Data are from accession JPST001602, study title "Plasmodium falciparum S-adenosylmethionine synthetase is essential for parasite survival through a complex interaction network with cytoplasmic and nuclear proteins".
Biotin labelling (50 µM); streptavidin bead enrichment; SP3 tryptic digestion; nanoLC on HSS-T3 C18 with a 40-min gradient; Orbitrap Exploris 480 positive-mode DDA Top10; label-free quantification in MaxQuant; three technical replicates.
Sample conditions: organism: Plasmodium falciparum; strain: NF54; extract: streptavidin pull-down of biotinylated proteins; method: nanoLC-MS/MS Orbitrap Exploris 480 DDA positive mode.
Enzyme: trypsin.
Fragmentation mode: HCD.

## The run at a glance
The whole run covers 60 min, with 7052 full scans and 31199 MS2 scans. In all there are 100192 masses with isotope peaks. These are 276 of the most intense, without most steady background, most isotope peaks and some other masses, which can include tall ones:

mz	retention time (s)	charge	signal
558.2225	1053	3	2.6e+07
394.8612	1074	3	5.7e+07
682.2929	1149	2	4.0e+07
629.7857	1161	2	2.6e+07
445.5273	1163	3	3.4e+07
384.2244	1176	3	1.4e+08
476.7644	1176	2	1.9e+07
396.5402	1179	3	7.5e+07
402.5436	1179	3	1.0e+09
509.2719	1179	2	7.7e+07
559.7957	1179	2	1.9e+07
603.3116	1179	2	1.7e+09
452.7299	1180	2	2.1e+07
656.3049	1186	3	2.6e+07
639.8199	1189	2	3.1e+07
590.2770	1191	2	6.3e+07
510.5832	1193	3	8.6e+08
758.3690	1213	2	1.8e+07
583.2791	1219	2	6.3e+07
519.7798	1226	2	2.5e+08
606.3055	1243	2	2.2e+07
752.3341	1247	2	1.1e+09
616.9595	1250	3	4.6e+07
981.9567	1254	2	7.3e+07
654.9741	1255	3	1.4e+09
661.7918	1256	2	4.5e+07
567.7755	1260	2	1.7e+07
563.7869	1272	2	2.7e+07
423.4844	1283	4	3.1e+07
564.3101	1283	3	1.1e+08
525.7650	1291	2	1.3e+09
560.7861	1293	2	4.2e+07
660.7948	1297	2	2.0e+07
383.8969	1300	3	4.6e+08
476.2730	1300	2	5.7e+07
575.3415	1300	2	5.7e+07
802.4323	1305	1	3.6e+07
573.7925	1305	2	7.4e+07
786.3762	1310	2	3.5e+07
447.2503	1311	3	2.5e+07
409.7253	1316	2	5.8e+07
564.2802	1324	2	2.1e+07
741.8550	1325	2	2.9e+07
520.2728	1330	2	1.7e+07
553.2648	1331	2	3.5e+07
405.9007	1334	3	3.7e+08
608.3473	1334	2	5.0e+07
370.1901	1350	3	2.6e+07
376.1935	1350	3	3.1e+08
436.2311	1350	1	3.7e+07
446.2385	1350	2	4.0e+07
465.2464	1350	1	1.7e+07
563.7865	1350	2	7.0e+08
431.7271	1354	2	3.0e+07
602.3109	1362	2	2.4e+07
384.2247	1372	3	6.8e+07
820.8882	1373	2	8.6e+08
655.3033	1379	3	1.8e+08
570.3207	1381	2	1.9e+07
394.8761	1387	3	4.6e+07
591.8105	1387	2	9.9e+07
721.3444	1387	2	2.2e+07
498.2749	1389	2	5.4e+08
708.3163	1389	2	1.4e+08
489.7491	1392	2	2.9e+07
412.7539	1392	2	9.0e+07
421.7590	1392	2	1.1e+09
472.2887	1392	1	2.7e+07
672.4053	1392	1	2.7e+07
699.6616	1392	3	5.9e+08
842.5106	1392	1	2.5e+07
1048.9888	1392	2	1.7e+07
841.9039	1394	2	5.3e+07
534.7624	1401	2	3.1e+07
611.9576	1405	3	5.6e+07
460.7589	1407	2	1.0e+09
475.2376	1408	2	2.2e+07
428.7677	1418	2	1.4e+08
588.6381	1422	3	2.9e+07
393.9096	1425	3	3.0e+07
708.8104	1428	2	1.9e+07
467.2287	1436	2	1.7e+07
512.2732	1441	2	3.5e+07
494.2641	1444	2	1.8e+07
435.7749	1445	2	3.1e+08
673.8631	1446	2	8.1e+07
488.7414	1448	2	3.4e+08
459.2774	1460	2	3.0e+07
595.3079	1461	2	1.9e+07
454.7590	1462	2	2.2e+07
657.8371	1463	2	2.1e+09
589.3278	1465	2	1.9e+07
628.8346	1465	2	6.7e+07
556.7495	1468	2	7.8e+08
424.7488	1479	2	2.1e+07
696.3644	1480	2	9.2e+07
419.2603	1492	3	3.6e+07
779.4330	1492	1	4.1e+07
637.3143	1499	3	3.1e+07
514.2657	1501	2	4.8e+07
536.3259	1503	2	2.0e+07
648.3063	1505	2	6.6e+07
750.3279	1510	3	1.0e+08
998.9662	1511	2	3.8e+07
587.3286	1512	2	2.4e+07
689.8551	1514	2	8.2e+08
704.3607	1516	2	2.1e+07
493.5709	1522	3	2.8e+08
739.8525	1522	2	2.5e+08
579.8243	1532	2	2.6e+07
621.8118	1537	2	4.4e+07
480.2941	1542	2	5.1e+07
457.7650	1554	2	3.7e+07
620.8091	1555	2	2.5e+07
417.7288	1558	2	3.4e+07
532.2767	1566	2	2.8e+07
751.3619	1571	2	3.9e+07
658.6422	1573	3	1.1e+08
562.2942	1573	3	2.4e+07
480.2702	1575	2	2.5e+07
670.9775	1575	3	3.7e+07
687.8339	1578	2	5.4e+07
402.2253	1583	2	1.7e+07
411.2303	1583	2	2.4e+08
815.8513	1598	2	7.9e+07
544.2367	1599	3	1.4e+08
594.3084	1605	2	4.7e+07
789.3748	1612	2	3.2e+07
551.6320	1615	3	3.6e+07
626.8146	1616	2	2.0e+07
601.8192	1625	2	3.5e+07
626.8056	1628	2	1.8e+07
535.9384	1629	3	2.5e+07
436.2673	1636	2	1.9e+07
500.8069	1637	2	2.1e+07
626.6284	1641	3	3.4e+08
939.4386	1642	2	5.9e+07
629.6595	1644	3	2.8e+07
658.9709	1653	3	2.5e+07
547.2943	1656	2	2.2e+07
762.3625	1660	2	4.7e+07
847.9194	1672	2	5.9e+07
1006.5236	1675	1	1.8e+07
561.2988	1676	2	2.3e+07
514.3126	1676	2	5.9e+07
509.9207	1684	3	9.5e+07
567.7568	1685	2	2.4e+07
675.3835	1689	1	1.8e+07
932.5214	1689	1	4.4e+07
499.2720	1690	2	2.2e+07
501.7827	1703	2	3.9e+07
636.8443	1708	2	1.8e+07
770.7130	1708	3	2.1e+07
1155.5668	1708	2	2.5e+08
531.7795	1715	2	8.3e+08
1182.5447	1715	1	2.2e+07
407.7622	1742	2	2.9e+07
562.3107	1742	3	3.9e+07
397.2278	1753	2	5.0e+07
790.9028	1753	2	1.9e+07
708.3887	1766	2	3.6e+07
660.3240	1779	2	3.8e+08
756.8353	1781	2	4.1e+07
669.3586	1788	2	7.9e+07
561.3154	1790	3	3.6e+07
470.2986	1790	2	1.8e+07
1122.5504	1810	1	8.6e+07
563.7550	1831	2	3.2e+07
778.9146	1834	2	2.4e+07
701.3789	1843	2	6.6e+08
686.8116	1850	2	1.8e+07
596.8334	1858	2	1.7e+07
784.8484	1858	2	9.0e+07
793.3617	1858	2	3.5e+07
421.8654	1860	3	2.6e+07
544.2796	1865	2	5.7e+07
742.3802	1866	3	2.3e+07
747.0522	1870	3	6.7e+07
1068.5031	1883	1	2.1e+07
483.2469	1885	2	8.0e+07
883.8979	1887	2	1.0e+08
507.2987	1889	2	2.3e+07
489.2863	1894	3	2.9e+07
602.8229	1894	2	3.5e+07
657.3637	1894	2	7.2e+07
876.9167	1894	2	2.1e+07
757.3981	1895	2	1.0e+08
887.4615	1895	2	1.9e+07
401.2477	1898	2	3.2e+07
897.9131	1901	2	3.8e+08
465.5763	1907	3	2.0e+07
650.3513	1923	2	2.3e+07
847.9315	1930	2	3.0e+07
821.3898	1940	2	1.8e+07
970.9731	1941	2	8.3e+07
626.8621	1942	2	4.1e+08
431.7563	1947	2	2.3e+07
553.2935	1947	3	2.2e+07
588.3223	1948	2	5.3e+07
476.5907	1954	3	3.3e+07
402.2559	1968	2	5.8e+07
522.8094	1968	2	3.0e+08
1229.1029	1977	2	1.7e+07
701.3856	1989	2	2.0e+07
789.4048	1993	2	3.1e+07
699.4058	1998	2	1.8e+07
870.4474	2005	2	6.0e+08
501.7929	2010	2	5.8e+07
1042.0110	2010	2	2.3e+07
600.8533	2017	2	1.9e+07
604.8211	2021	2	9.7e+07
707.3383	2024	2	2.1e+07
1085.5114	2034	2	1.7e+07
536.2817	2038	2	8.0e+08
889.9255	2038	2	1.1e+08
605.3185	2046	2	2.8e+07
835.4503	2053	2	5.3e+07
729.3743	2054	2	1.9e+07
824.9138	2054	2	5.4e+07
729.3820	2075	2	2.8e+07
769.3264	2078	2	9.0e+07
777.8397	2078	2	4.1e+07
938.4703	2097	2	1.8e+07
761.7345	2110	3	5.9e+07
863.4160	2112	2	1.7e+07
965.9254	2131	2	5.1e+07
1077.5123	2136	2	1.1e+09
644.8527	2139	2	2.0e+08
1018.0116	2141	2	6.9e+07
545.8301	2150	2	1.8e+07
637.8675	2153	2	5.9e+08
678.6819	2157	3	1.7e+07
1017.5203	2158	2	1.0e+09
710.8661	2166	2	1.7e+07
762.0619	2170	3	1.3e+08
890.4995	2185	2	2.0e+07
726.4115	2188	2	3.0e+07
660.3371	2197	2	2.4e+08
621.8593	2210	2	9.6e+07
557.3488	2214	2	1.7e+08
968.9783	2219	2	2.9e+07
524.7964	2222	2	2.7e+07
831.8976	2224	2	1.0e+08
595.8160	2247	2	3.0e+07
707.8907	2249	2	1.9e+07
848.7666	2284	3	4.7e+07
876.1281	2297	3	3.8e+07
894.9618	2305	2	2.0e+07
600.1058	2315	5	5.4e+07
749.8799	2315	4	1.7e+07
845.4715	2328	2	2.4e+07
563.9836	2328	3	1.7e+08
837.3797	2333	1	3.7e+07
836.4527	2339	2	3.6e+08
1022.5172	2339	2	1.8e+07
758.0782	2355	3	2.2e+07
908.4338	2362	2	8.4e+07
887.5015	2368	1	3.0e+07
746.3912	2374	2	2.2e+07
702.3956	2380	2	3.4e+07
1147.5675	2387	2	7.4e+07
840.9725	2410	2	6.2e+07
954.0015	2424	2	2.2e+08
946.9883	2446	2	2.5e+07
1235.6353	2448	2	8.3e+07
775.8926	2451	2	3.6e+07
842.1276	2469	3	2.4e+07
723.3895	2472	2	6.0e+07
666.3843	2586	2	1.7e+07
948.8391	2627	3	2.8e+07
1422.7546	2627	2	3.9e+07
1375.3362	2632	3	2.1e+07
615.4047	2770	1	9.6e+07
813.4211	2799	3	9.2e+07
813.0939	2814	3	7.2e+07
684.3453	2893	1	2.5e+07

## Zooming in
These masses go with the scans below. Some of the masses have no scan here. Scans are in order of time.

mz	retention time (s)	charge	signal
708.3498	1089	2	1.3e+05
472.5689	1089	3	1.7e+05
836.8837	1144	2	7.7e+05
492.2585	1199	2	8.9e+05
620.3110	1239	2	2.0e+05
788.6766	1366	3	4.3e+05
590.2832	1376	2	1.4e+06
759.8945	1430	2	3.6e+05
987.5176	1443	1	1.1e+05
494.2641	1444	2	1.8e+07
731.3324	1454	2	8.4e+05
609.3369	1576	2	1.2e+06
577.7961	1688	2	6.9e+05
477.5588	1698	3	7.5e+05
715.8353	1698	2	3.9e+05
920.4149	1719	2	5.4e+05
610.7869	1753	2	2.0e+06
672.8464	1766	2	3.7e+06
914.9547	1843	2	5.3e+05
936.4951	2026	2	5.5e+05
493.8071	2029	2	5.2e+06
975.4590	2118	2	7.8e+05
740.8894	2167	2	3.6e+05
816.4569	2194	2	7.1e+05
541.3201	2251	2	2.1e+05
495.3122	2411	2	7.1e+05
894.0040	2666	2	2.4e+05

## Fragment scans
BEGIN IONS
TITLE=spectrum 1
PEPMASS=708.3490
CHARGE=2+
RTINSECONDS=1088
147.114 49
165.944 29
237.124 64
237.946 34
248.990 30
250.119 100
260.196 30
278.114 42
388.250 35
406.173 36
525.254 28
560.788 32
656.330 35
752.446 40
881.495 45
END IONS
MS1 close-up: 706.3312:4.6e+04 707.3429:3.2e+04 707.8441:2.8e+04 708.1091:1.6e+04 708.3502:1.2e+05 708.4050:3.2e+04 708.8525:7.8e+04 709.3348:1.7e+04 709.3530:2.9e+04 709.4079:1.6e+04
Match: NYQEEHNIQIK
Probability: 99%
Next best: n/a
Peak labels:
| m/z | ion |
|---|---|
| 147.114 | y1 |
| 250.119 | a2 |
| 260.196 | y2 |
| 278.114 | b2 |
| 388.250 | y3 |
| 406.173 | b3 |
| 560.788 | y9-H2O(2+) |
| 752.446 | y6 |
| 881.495 | y7 |

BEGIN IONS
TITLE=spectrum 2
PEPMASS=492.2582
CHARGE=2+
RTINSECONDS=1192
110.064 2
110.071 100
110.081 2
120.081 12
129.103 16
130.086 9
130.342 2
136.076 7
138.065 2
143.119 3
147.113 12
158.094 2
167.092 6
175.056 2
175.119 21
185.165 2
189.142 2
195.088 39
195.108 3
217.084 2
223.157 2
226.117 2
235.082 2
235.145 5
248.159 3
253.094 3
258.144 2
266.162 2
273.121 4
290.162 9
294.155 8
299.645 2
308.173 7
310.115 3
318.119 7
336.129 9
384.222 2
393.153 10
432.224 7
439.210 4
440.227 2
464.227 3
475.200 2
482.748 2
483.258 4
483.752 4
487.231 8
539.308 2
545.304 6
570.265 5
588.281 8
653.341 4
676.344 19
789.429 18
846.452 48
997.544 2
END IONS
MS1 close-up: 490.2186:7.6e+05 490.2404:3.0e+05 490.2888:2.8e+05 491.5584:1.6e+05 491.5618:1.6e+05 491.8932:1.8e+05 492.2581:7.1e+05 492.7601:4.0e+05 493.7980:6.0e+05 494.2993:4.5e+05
Match: HGIMIAADR
Probability: 99%
Next best: n/a
Peak labels:
| m/z | ion |
|---|---|
| 110.071 | imm. H |
| 158.094 | y1-NH3 |
| 167.092 | a2 |
| 175.119 | y1 |
| 195.088 | b2 |
| 273.121 | y2-NH3 |
| 290.162 | b3-H2O |
| 308.173 | b3 |
| 432.224 | y4 |
| 439.210 | b4 |
| 483.258 | precursor-H2O(2+) |
| 545.304 | y5 |
| 676.344 | y6 |
| 789.429 | y7 |
| 846.452 | y8 |

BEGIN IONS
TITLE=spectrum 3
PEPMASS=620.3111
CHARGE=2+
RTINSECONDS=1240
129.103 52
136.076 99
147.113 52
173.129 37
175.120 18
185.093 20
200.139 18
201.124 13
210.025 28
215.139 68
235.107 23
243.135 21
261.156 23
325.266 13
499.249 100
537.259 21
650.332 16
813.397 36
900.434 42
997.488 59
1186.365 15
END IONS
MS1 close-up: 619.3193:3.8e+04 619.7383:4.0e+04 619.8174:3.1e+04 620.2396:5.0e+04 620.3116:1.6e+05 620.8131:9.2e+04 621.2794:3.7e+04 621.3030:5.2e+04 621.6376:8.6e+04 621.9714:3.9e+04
Match: IEPSYIDSTSK
Probability: 99%
Next best: n/a
Peak labels:
| m/z | ion |
|---|---|
| 129.103 | y1-H2O |
| 136.076 | imm. Y |
| 147.113 | y1 |
| 185.093 | PS internal |
| 215.139 | a2 |
| 243.135 | b2 |
| 499.249 | y9(2+) |
| 537.259 | y5 |
| 650.332 | y6 |
| 813.397 | y7 |
| 900.434 | y8 |
| 997.488 | y9 |

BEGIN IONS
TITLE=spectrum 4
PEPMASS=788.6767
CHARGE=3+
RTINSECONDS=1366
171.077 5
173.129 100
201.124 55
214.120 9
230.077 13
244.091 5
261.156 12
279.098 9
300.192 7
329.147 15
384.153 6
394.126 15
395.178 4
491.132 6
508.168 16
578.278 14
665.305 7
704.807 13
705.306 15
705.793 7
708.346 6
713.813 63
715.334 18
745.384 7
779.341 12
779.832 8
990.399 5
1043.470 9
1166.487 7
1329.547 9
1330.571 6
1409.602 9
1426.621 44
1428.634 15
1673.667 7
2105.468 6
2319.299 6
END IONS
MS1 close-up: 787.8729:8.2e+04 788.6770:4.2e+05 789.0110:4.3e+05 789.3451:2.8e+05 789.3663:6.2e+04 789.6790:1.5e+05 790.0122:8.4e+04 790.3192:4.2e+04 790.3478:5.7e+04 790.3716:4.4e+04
Match: SIVNDYDMPGNDNDVHTSENK
Probability: 90%
Next best: n/a
Peak labels:
| m/z | ion |
|---|---|
| 173.129 | a2 |
| 201.124 | b2 |
| 214.120 | VN internal |
| 230.077 | ND internal |
| 244.091 | EN internal |
| 261.156 | y2 |
| 279.098 | DY internal |
| 300.192 | b3 |
| 329.147 | VND internal |
| 384.153 | PGND internal |
| 394.126 | DYD internal |
| 508.168 | NDYD internal |
| 578.278 | y5 |
| 704.807 | y13-H2O(2+) |
| 705.306 | y13-NH3(2+) |
| 713.813 | y13(2+) |
| 715.334 | y6 |
| 779.341 | y14(2+) |
| 1043.470 | y9 |
| 1329.547 | y12 |
| 1409.602 | y13-NH3 |
| 1426.621 | y13 |

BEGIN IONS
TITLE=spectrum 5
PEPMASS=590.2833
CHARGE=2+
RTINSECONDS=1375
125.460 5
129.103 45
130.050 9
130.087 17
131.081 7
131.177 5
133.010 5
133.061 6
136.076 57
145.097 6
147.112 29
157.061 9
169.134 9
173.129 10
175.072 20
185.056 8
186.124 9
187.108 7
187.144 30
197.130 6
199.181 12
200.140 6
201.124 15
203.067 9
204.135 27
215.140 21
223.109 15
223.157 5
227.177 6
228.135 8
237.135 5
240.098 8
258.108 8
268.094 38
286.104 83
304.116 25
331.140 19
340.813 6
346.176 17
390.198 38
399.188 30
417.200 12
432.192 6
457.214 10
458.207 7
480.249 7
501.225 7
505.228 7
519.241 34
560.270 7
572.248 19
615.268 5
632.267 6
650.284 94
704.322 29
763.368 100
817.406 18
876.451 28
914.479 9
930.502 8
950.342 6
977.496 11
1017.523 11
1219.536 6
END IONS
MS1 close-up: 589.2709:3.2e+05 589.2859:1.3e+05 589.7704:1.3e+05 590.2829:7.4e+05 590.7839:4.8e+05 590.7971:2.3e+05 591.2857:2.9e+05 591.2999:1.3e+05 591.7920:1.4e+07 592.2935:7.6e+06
Match: DSTLIMEGEGK
Probability: 99%
Next best: n/a
Peak labels:
| m/z | ion |
|---|---|
| 129.103 | y1-H2O |
| 130.087 | y1-NH3 |
| 147.112 | y1 |
| 175.072 | a2 |
| 185.056 | b2-H2O |
| 186.124 | y2-H2O |
| 187.108 | y2-NH3 |
| 187.144 | TL-CO internal |
| 197.130 | TL-H2O internal |
| 199.181 | LI-CO internal |
| 203.067 | b2 |
| 204.135 | y2 |
| 215.140 | TL internal |
| 227.177 | LI internal |
| 286.104 | b3-H2O |
| 304.116 | b3 |
| 390.198 | y4 |
| 399.188 | b4-H2O |
| 417.200 | b4 |
| 480.249 | y9-H2O(2+) |
| 501.225 | y5-H2O |
| 519.241 | y5 |
| 632.267 | y6-H2O |
| 650.284 | y6 |
| 763.368 | y7 |
| 876.451 | y8 |
| 977.496 | y9 |

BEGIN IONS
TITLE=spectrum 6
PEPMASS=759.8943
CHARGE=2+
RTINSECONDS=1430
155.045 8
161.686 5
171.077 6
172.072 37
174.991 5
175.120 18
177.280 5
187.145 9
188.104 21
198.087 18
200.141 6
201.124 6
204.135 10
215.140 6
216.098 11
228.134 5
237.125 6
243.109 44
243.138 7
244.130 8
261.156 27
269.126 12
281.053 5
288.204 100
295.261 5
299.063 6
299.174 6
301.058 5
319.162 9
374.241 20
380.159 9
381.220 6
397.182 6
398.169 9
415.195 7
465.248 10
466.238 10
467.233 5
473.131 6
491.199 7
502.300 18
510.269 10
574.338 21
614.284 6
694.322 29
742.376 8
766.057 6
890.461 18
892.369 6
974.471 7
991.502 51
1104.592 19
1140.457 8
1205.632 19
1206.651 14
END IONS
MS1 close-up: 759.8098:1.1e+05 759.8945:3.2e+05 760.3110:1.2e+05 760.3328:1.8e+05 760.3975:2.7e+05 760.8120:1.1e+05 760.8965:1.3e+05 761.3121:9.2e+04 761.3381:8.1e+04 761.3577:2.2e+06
Match: GNAATITSNDSILNK
Probability: 99%
Next best: n/a
Peak labels:
| m/z | ion |
|---|---|
| 155.045 | b2-NH3 |
| 172.072 | b2 |
| 243.109 | b3 |
| 244.130 | y2-NH3 |
| 261.156 | y2 |
| 374.241 | y3 |
| 397.182 | b5-H2O |
| 398.169 | b5-NH3 |
| 415.195 | b5 |
| 510.269 | b6-H2O |
| 890.461 | y8 |
| 991.502 | y9 |
| 1104.592 | y10 |
| 1205.632 | y11 |

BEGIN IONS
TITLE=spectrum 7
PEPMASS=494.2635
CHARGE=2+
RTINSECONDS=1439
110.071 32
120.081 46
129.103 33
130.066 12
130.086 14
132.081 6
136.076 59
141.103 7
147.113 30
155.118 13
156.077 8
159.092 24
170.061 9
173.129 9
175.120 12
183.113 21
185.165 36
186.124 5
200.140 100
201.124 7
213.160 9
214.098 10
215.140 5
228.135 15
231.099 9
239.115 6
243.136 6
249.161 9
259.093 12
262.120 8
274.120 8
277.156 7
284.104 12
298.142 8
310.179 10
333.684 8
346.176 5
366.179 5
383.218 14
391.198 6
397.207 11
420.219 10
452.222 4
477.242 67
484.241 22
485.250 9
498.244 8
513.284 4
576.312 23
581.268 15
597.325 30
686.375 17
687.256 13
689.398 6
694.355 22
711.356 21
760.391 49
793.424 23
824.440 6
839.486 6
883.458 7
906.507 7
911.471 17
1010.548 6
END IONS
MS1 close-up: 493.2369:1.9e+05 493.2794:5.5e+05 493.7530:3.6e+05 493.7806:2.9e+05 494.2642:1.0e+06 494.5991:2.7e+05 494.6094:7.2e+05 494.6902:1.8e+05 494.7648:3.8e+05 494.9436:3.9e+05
Match: NLYLSSYK
Probability: 99%
Next best: n/a
Peak labels:
| m/z | ion |
|---|---|
| 129.103 | y1-H2O |
| 130.086 | y1-NH3 |
| 136.076 | imm. Y |
| 147.113 | y1 |
| 200.140 | a2 |
| 228.135 | b2 |
| 310.179 | y2 |
| 391.198 | b3 |
| 397.207 | y3 |
| 484.241 | y4 |
| 597.325 | y5 |
| 760.391 | y6 |

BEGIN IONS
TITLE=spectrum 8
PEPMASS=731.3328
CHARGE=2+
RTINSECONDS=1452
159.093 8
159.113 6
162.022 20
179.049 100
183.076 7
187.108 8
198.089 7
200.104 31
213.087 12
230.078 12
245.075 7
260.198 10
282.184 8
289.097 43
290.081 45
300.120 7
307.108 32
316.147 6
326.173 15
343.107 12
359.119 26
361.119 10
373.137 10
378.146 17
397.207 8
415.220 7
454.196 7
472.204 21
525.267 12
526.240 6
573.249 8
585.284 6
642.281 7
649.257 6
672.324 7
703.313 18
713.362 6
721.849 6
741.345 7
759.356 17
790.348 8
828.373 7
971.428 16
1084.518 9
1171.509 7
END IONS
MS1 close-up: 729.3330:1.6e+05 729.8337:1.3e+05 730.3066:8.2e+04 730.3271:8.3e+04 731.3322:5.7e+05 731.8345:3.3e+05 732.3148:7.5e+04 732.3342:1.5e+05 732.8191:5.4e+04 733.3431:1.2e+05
Match: VSIDEQSPDIAQC[+57.0215]
Probability: 99%
Next best: n/a
Peak labels:
| m/z | ion |
|---|---|
| 159.113 | a2 |
| 179.049 | y1 |
| 187.108 | b2 |
| 200.104 | AQ internal |
| 213.087 | PD internal |
| 282.184 | b3-H2O |
| 289.097 | y2-H2O |
| 290.081 | y2-NH3 |
| 300.120 | SPD internal |
| 307.108 | y2 |
| 326.173 | PDI internal |
| 361.119 | y3-NH3 |
| 373.137 | DEQ internal |
| 378.146 | y3 |
| 397.207 | b4-H2O |
| 415.220 | b4 |
| 525.267 | PDIAQ internal |
| 672.324 | b6 |
| 703.313 | y6 |
| 741.345 | b7-H2O |
| 759.356 | b7 |
| 790.348 | y7 |
| 971.428 | b9 |
| 1084.518 | b10 |

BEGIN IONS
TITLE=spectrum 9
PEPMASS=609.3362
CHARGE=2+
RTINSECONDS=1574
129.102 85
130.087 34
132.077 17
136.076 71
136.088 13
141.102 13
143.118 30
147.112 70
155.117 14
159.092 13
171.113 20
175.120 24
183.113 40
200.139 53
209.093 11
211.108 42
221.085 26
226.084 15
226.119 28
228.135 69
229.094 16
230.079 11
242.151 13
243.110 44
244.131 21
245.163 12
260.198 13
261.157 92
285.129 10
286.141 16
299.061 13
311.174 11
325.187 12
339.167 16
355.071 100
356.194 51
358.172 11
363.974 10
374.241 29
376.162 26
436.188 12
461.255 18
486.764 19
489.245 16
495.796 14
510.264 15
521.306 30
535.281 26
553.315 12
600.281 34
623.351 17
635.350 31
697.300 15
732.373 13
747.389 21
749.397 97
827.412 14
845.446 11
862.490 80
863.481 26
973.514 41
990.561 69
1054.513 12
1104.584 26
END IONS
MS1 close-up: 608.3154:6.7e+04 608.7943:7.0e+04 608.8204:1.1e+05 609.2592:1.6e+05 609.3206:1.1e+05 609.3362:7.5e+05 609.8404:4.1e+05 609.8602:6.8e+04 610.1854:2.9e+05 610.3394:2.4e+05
Match: INQLNNFINK
Probability: 99%
Next best: n/a
Peak labels:
| m/z | ion |
|---|---|
| 129.102 | y1-H2O |
| 130.087 | y1-NH3 |
| 147.112 | y1 |
| 200.139 | a2 |
| 211.108 | b2-NH3 |
| 228.135 | b2 |
| 229.094 | NN internal |
| 242.151 | QL internal |
| 243.110 | NQ internal |
| 244.131 | y2-NH3 |
| 261.157 | y2 |
| 339.167 | b3-NH3 |
| 356.194 | b3 |
| 374.241 | y3 |
| 376.162 | NNF internal |
| 489.245 | LNNF internal |
| 521.306 | y4 |
| 635.350 | y5 |
| 732.373 | y6-NH3 |
| 749.397 | y6 |
| 827.412 | b7-NH3 |
| 845.446 | y7-NH3 |
| 862.490 | y7 |
| 973.514 | y8-NH3 |
| 1104.584 | y9 |

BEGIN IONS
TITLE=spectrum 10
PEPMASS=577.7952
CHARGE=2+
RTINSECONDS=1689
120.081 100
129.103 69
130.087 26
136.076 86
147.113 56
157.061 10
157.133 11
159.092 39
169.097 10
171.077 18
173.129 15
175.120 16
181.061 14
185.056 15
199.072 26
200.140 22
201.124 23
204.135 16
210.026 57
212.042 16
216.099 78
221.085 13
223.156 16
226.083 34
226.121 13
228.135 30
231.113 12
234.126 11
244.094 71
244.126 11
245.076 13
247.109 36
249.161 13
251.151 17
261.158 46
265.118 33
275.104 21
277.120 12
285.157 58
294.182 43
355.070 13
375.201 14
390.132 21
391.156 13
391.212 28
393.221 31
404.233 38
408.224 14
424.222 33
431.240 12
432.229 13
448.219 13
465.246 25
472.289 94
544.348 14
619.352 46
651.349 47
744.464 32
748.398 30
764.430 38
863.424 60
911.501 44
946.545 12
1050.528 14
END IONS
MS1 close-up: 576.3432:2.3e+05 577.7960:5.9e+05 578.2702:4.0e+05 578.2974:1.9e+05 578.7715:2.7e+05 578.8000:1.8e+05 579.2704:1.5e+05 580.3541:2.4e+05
Match: NEFINLYNK
Probability: 99%
Next best: n/a
Peak labels:
| m/z | ion |
|---|---|
| 120.081 | imm. F |
| 129.103 | y1-H2O |
| 130.087 | y1-NH3 |
| 136.076 | imm. Y |
| 147.113 | y1 |
| 216.099 | a2 |
| 226.083 | b2-H2O |
| 244.094 | b2 |
| 244.126 | y2-NH3 |
| 261.158 | y2 |
| 375.201 | FIN internal |
| 391.156 | b3 |
| 424.222 | y3 |
| 651.349 | y5 |
| 764.430 | y6 |
| 911.501 | y7 |

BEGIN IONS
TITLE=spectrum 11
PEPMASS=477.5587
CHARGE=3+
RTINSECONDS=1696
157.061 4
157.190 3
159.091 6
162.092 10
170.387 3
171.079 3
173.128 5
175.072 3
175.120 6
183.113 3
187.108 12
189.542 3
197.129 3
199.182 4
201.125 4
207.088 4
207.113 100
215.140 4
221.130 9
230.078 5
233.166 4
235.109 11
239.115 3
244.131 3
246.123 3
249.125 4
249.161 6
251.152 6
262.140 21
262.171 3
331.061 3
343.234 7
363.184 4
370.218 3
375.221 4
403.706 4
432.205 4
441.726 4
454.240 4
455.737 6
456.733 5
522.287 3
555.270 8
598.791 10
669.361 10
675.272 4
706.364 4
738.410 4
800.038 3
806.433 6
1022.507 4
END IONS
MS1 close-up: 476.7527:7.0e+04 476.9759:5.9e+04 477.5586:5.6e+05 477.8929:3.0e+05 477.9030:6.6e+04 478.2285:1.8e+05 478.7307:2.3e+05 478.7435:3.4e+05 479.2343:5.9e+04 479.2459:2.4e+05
Match: SFSSDTHFFIDK
Probability: 99%
Next best: n/a
Peak labels:
| m/z | ion |
|---|---|
| 157.061 | SS-H2O internal |
| 175.072 | SS internal |
| 207.113 | a2 |
| 235.109 | b2 |
| 239.115 | TH internal |
| 244.131 | y2-H2O |
| 262.140 | y2 |
| 375.221 | y3 |
| 403.706 | y6(2+) |
| 432.205 | HFF internal |
| 454.240 | y7(2+) |
| 522.287 | y4 |
| 555.270 | y9(2+) |
| 598.791 | y10(2+) |
| 669.361 | y5 |
| 806.433 | y6 |
| 1022.507 | y8 |

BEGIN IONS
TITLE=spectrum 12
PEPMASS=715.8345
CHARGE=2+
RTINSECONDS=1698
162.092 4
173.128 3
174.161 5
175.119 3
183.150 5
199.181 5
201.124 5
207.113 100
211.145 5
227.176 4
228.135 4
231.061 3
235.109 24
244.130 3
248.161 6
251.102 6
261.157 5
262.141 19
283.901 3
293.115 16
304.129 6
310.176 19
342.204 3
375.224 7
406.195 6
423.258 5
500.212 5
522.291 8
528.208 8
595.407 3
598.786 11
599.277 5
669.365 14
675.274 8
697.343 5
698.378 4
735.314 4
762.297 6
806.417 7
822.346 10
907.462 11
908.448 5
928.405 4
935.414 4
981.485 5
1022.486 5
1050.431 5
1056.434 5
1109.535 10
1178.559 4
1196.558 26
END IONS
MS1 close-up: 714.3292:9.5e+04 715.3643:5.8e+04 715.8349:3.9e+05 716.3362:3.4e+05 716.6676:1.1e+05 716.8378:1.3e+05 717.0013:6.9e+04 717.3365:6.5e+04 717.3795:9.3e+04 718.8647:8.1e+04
The same neutral mass as scan 11, at another charge and at about the same time. Recurring here: scan 11's b2, y2, y3, y4, y5, y6, y8 and y10(2+).
Match: SFSSDTHFFIDK
Probability: 99%
Next best: n/a
Peak labels:
| m/z | ion |
|---|---|
| 207.113 | a2 |
| 235.109 | b2 |
| 244.130 | y2-H2O |
| 261.157 | FI internal |
| 262.141 | y2 |
| 304.129 | b3-H2O |
| 375.224 | y3 |
| 522.291 | y4 |
| 598.786 | y10(2+) |
| 669.365 | y5 |
| 762.297 | b7 |
| 806.417 | y6 |
| 907.462 | y7 |
| 1022.486 | y8 |
| 1056.434 | b9 |
| 1109.535 | y9 |
| 1178.559 | y10-H2O |
| 1196.558 | y10 |

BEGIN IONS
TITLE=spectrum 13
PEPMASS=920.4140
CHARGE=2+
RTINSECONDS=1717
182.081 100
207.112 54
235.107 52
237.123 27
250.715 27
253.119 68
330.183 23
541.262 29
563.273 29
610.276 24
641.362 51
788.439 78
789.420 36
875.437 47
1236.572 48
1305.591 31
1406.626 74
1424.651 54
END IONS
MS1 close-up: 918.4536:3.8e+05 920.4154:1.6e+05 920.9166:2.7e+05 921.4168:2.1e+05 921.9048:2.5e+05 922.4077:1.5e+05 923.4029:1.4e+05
Match: KVEGNLFSC[+57.0215]GSGSTYAY
Probability: 90%
Next best: n/a
Peak labels:
| m/z | ion |
|---|---|
| 182.081 | y1 |
| 235.107 | y2-H2O |
| 253.119 | y2 |
| 610.276 | b12-NH3(2+) |
| 641.362 | b6 |
| 788.439 | b7 |
| 1236.572 | b12 |
| 1305.591 | b13-H2O |
| 1424.651 | b14 |

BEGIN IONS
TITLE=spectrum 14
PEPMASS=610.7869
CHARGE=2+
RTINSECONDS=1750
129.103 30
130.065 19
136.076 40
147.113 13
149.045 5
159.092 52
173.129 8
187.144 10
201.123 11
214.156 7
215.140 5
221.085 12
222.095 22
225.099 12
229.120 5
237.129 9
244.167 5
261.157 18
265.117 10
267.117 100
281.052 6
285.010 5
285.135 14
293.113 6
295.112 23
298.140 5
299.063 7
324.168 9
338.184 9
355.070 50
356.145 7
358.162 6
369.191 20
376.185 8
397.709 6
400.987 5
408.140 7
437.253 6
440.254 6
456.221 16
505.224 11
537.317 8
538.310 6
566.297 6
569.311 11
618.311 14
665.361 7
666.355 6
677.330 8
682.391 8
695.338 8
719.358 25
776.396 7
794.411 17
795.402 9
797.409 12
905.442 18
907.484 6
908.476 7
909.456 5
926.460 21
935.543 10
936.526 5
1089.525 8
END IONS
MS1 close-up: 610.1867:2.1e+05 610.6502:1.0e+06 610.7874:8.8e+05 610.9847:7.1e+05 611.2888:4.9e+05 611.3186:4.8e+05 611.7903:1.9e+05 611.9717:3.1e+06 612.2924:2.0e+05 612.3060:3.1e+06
Match: MYEDILSHVN
Probability: 99%
Next best: n/a
Peak labels:
| m/z | ion |
|---|---|
| 136.076 | imm. Y |
| 267.117 | a2 |
| 295.112 | b2 |
| 324.168 | SHV internal |
| 338.184 | LSH internal |
| 358.162 | EDI internal |
| 369.191 | y3 |
| 408.140 | YED internal |
| 437.253 | LSHV internal |
| 456.221 | y4 |
| 569.311 | y5 |
| 665.361 | y6-NH3 |
| 682.391 | y6 |
| 926.460 | y8 |
| 1089.525 | y9 |

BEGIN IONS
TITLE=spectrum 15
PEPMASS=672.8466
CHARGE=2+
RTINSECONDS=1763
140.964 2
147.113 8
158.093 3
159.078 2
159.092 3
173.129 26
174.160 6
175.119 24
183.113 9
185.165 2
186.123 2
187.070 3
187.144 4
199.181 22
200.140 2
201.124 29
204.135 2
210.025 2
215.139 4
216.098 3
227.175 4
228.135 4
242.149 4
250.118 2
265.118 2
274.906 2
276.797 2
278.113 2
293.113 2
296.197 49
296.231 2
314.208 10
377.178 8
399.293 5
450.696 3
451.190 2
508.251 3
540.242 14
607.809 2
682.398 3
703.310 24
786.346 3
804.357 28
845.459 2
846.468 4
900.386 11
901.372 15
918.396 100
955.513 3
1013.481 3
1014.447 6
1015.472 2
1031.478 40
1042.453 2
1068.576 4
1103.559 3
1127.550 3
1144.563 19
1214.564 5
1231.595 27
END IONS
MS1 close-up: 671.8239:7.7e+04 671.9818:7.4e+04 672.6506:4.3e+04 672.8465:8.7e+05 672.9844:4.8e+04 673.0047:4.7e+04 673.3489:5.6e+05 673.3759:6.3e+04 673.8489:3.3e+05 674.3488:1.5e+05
Match: ISLINTYYSDR
Probability: 99%
Next best: n/a
Peak labels:
| m/z | ion |
|---|---|
| 158.093 | y1-NH3 |
| 173.129 | a2 |
| 175.119 | y1 |
| 183.113 | b2-H2O |
| 199.181 | LI-CO internal |
| 200.140 | IN-CO internal |
| 201.124 | b2 |
| 216.098 | NT internal |
| 227.175 | LI internal |
| 228.135 | IN internal |
| 265.118 | TY internal |
| 296.197 | b3-H2O |
| 314.208 | b3 |
| 377.178 | y3 |
| 450.696 | y7-H2O(2+) |
| 451.190 | y7-NH3(2+) |
| 540.242 | y4 |
| 703.310 | y5 |
| 786.346 | y6-H2O |
| 804.357 | y6 |
| 900.386 | y7-H2O |
| 901.372 | y7-NH3 |
| 918.396 | y7 |
| 1014.447 | y8-NH3 |
| 1031.478 | y8 |
| 1144.563 | y9 |
| 1214.564 | y10-NH3 |
| 1231.595 | y10 |

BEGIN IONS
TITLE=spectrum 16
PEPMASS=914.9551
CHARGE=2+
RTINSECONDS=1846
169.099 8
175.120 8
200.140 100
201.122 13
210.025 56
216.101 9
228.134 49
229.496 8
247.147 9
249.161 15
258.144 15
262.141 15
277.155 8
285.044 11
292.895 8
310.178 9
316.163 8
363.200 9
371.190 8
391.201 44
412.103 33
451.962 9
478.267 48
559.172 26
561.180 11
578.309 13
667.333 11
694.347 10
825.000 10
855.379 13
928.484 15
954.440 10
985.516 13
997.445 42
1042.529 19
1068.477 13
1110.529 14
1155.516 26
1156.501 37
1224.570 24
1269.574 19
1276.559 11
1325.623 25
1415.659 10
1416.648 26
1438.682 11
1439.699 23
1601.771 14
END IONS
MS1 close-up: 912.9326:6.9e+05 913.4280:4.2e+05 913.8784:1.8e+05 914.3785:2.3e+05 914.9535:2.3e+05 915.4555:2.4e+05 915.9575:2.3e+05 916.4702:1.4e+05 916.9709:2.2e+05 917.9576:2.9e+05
Match: NIYLTNISNEEYIDK
Probability: 99%
Next best: n/a
Peak labels:
| m/z | ion |
|---|---|
| 200.140 | a2 |
| 228.134 | b2 |
| 262.141 | y2 |
| 363.200 | a3 |
| 391.201 | b3 |
| 667.333 | y5 |
| 997.445 | y8 |
| 1110.529 | y9 |
| 1224.570 | y10 |
| 1325.623 | y11 |
| 1438.682 | y12 |
| 1601.771 | y13 |

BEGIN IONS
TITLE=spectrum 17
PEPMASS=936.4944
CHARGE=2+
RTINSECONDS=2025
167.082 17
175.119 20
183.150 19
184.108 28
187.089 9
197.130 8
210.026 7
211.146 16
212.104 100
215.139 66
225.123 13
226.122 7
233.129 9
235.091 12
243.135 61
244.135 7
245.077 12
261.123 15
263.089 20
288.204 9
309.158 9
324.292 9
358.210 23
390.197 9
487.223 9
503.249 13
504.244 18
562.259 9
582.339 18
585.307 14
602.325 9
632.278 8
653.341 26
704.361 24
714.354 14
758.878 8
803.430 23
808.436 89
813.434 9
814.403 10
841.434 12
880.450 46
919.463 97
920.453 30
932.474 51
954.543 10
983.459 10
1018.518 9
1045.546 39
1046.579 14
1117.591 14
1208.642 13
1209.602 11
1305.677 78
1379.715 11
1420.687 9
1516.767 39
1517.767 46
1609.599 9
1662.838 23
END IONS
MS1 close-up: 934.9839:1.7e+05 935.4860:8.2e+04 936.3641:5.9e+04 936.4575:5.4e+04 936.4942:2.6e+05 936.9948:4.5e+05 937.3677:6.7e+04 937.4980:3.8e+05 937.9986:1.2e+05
Match: EIIPNPYIEVTVNNEK
Probability: 99%
Next best: n/a
Peak labels:
| m/z | ion |
|---|---|
| 215.139 | a2 |
| 225.123 | b2-H2O |
| 243.135 | b2 |
| 309.158 | PNP internal |
| 390.197 | y3 |
| 487.223 | y4-NH3 |
| 503.249 | PYIE internal |
| 504.244 | y4 |
| 585.307 | y5-H2O |
| 602.325 | PYIEV internal |
| 653.341 | y11(2+) |
| 704.361 | y6 |
| 714.354 | PNPYIE internal |
| 803.430 | y7 |
| 932.474 | y8 |
| 1045.546 | y9 |
| 1305.677 | y11 |
| 1516.767 | y13 |
| 1517.767 | y13 M+1 |

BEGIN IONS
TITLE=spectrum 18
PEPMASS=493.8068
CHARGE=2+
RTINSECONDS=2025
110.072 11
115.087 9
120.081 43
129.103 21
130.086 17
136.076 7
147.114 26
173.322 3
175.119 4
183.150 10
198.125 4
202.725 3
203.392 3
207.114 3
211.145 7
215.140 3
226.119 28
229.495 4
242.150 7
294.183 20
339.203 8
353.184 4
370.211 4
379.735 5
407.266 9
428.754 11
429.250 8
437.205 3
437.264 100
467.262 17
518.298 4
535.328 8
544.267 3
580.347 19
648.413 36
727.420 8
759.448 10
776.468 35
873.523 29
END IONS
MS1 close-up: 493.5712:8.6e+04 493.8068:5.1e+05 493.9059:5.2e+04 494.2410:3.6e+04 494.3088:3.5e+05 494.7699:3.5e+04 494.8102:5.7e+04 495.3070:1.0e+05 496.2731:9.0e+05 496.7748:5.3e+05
Match: IPQLQIFK
Probability: 99%
Next best: n/a
Peak labels:
| m/z | ion |
|---|---|
| 120.081 | imm. F |
| 129.103 | y1-H2O |
| 130.086 | y1-NH3 |
| 147.114 | y1 |
| 183.150 | a2 |
| 198.125 | PQ-CO internal |
| 211.145 | b2 |
| 226.119 | PQ internal |
| 242.150 | QL internal |
| 294.183 | y2 |
| 339.203 | b3 |
| 370.211 | QLQ internal |
| 407.266 | y3 |
| 428.754 | y7-NH3(2+) |
| 437.264 | y7(2+) |
| 467.262 | PQLQ internal |
| 518.298 | y4-NH3 |
| 535.328 | y4 |
| 580.347 | b5 |
| 648.413 | y5 |
| 727.420 | PQLQIF internal |
| 759.448 | y6-NH3 |
| 776.468 | y6 |
| 873.523 | y7 |

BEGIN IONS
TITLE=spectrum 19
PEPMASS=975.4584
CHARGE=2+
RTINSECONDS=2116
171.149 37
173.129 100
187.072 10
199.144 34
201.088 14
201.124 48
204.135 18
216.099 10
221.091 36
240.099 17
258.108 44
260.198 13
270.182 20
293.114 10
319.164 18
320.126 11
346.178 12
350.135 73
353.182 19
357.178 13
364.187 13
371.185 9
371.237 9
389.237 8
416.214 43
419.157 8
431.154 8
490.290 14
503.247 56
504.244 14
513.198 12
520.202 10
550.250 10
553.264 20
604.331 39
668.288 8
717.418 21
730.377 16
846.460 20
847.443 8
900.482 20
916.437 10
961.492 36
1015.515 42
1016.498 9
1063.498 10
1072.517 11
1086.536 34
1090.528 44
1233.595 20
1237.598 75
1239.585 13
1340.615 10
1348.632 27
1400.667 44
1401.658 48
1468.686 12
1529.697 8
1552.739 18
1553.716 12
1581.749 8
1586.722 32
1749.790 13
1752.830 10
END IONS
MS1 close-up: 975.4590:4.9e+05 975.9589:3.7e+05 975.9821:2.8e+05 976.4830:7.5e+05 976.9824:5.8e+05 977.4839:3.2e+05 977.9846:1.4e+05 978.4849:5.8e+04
Match: SIYGEYFEDEINTELK
Probability: 99%
Next best: n/a
Peak labels:
| m/z | ion |
|---|---|
| 173.129 | a2 |
| 201.124 | b2 |
| 260.198 | y2 |
| 346.178 | b3-H2O |
| 350.135 | YGE internal |
| 357.178 | EIN internal |
| 364.187 | b3 |
| 389.237 | y3 |
| 490.290 | y4 |
| 513.198 | YGEY internal |
| 550.250 | b5 |
| 604.331 | y5 |
| 717.418 | y6 |
| 846.460 | y7 |
| 961.492 | y8 |
| 1072.517 | y9-H2O |
| 1090.528 | y9 |
| 1237.598 | y10 |
| 1400.667 | y11 |
| 1529.697 | y12 |
| 1586.722 | y13 |
| 1749.790 | y14 |

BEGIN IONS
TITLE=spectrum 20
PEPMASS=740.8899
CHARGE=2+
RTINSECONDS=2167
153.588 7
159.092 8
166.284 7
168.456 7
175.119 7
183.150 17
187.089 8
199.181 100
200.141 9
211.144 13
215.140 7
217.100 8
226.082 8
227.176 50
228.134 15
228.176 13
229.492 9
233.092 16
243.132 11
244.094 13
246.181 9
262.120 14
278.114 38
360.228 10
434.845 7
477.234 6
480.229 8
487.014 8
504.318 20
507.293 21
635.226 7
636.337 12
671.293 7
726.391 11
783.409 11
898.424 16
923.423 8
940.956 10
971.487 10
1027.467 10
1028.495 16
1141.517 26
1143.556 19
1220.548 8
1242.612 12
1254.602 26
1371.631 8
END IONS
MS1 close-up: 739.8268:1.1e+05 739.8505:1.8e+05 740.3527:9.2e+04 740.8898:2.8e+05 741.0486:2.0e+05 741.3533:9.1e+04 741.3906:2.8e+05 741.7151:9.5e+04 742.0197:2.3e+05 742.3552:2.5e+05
Match: LILNEDFEFNVK
Probability: 99%
Next best: n/a
Peak labels:
| m/z | ion |
|---|---|
| 199.181 | a2 |
| 200.141 | LN-CO internal |
| 226.082 | NE-H2O internal |
| 227.176 | b2 |
| 228.134 | LN internal |
| 244.094 | NE internal |
| 246.181 | y2 |
| 262.120 | FN internal |
| 360.228 | y3 |
| 507.293 | y4 |
| 636.337 | y5 |
| 783.409 | y6 |
| 898.424 | y7 |
| 1027.467 | y8 |
| 1141.517 | y9 |
| 1254.602 | y10 |

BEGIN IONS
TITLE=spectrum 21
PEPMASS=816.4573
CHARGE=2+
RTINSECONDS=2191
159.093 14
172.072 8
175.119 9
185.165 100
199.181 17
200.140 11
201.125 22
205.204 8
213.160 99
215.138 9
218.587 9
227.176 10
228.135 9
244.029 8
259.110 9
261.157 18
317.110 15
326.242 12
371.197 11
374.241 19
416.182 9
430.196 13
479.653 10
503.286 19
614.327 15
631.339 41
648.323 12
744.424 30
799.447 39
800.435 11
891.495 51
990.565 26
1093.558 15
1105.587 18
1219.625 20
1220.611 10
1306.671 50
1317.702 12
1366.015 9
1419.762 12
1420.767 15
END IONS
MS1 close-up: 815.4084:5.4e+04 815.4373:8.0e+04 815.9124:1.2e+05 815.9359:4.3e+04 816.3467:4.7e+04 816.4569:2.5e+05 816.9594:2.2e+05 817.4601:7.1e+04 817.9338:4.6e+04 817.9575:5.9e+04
Match: VLLSNDVFIQELNK
Probability: 99%
Next best: n/a
Peak labels:
| m/z | ion |
|---|---|
| 185.165 | a2 |
| 199.181 | LL-CO internal |
| 200.140 | LN-CO internal |
| 201.125 | LS internal |
| 213.160 | b2 |
| 227.176 | LL internal |
| 228.135 | LN internal |
| 261.157 | y2 |
| 317.110 | SND internal |
| 326.242 | b3 |
| 374.241 | y3 |
| 430.196 | LSND internal |
| 503.286 | y4 |
| 631.339 | y5 |
| 744.424 | y6 |
| 891.495 | y7 |
| 990.565 | y8 |
| 1105.587 | y9 |
| 1219.625 | y10 |
| 1306.671 | y11 |
| 1419.762 | y12 |
| 1420.767 | y12 M+1 |

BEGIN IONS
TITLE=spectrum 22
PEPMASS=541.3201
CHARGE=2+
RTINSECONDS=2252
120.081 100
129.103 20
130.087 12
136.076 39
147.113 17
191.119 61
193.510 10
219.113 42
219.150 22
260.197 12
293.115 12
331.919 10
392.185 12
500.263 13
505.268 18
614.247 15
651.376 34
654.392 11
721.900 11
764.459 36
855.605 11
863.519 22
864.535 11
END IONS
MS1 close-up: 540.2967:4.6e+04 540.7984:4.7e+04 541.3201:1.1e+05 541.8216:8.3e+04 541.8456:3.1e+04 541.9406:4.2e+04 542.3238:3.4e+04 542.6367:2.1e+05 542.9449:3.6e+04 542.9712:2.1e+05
Match: AFVIYEVLK
Probability: 99%
Next best: n/a
Peak labels:
| m/z | ion |
|---|---|
| 120.081 | imm. F |
| 129.103 | y1-H2O |
| 130.087 | y1-NH3 |
| 136.076 | imm. Y |
| 147.113 | y1 |
| 191.119 | a2 |
| 219.113 | b2 |
| 260.197 | y2 |
| 293.115 | YE internal |
| 392.185 | YEV internal |
| 505.268 | VIYE internal |
| 651.376 | y5 |
| 764.459 | y6 |
| 863.519 | y7 |

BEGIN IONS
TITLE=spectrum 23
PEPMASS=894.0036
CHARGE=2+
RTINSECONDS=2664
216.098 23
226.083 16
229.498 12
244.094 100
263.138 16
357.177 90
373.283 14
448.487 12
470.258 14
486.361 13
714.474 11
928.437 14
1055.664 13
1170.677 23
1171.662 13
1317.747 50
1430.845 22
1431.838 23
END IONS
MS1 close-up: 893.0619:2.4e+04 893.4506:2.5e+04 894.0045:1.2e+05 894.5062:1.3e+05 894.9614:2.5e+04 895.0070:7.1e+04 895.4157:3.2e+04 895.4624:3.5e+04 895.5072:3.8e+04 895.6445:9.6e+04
Match: NEIIFDNNLDIILLK
Probability: 99%
Next best: n/a
Peak labels:
| m/z | ion |
|---|---|
| 216.098 | a2 |
| 226.083 | b2-H2O |
| 244.094 | b2 |
| 357.177 | b3 |
| 373.283 | y3 |
| 470.258 | b4 |
| 486.361 | y4 |
| 714.474 | y6 |
| 1055.664 | y9 |
| 1170.677 | y10 |
| 1317.747 | y11 |
| 1430.845 | y12 |
| 1431.838 | y12 M+1 |

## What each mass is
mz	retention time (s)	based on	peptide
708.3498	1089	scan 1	NYQEEHNIQIK
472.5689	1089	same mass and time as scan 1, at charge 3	NYQEEHNIQIK
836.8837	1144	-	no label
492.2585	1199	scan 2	HGIMIAADR
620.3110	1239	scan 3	IEPSYIDSTSK
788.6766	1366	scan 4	SIVNDYDMPGNDNDVHTSENK
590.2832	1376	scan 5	DSTLIMEGEGK
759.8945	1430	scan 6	GNAATITSNDSILNK
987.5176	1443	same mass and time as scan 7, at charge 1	NLYLSSYK
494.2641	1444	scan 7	NLYLSSYK
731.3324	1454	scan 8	VSIDEQSPDIAQC[+57.0215]
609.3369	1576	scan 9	INQLNNFINK
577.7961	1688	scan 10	NEFINLYNK
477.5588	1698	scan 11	SFSSDTHFFIDK
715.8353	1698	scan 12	SFSSDTHFFIDK
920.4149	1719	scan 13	KVEGNLFSC[+57.0215]GSGSTYAY
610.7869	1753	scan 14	MYEDILSHVN
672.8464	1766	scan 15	ISLINTYYSDR
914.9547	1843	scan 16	NIYLTNISNEEYIDK
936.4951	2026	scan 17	EIIPNPYIEVTVNNEK
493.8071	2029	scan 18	IPQLQIFK
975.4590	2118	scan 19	SIYGEYFEDEINTELK
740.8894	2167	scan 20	LILNEDFEFNVK
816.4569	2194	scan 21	VLLSNDVFIQELNK
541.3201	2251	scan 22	AFVIYEVLK
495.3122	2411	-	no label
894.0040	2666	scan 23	NEIIFDNNLDIILLK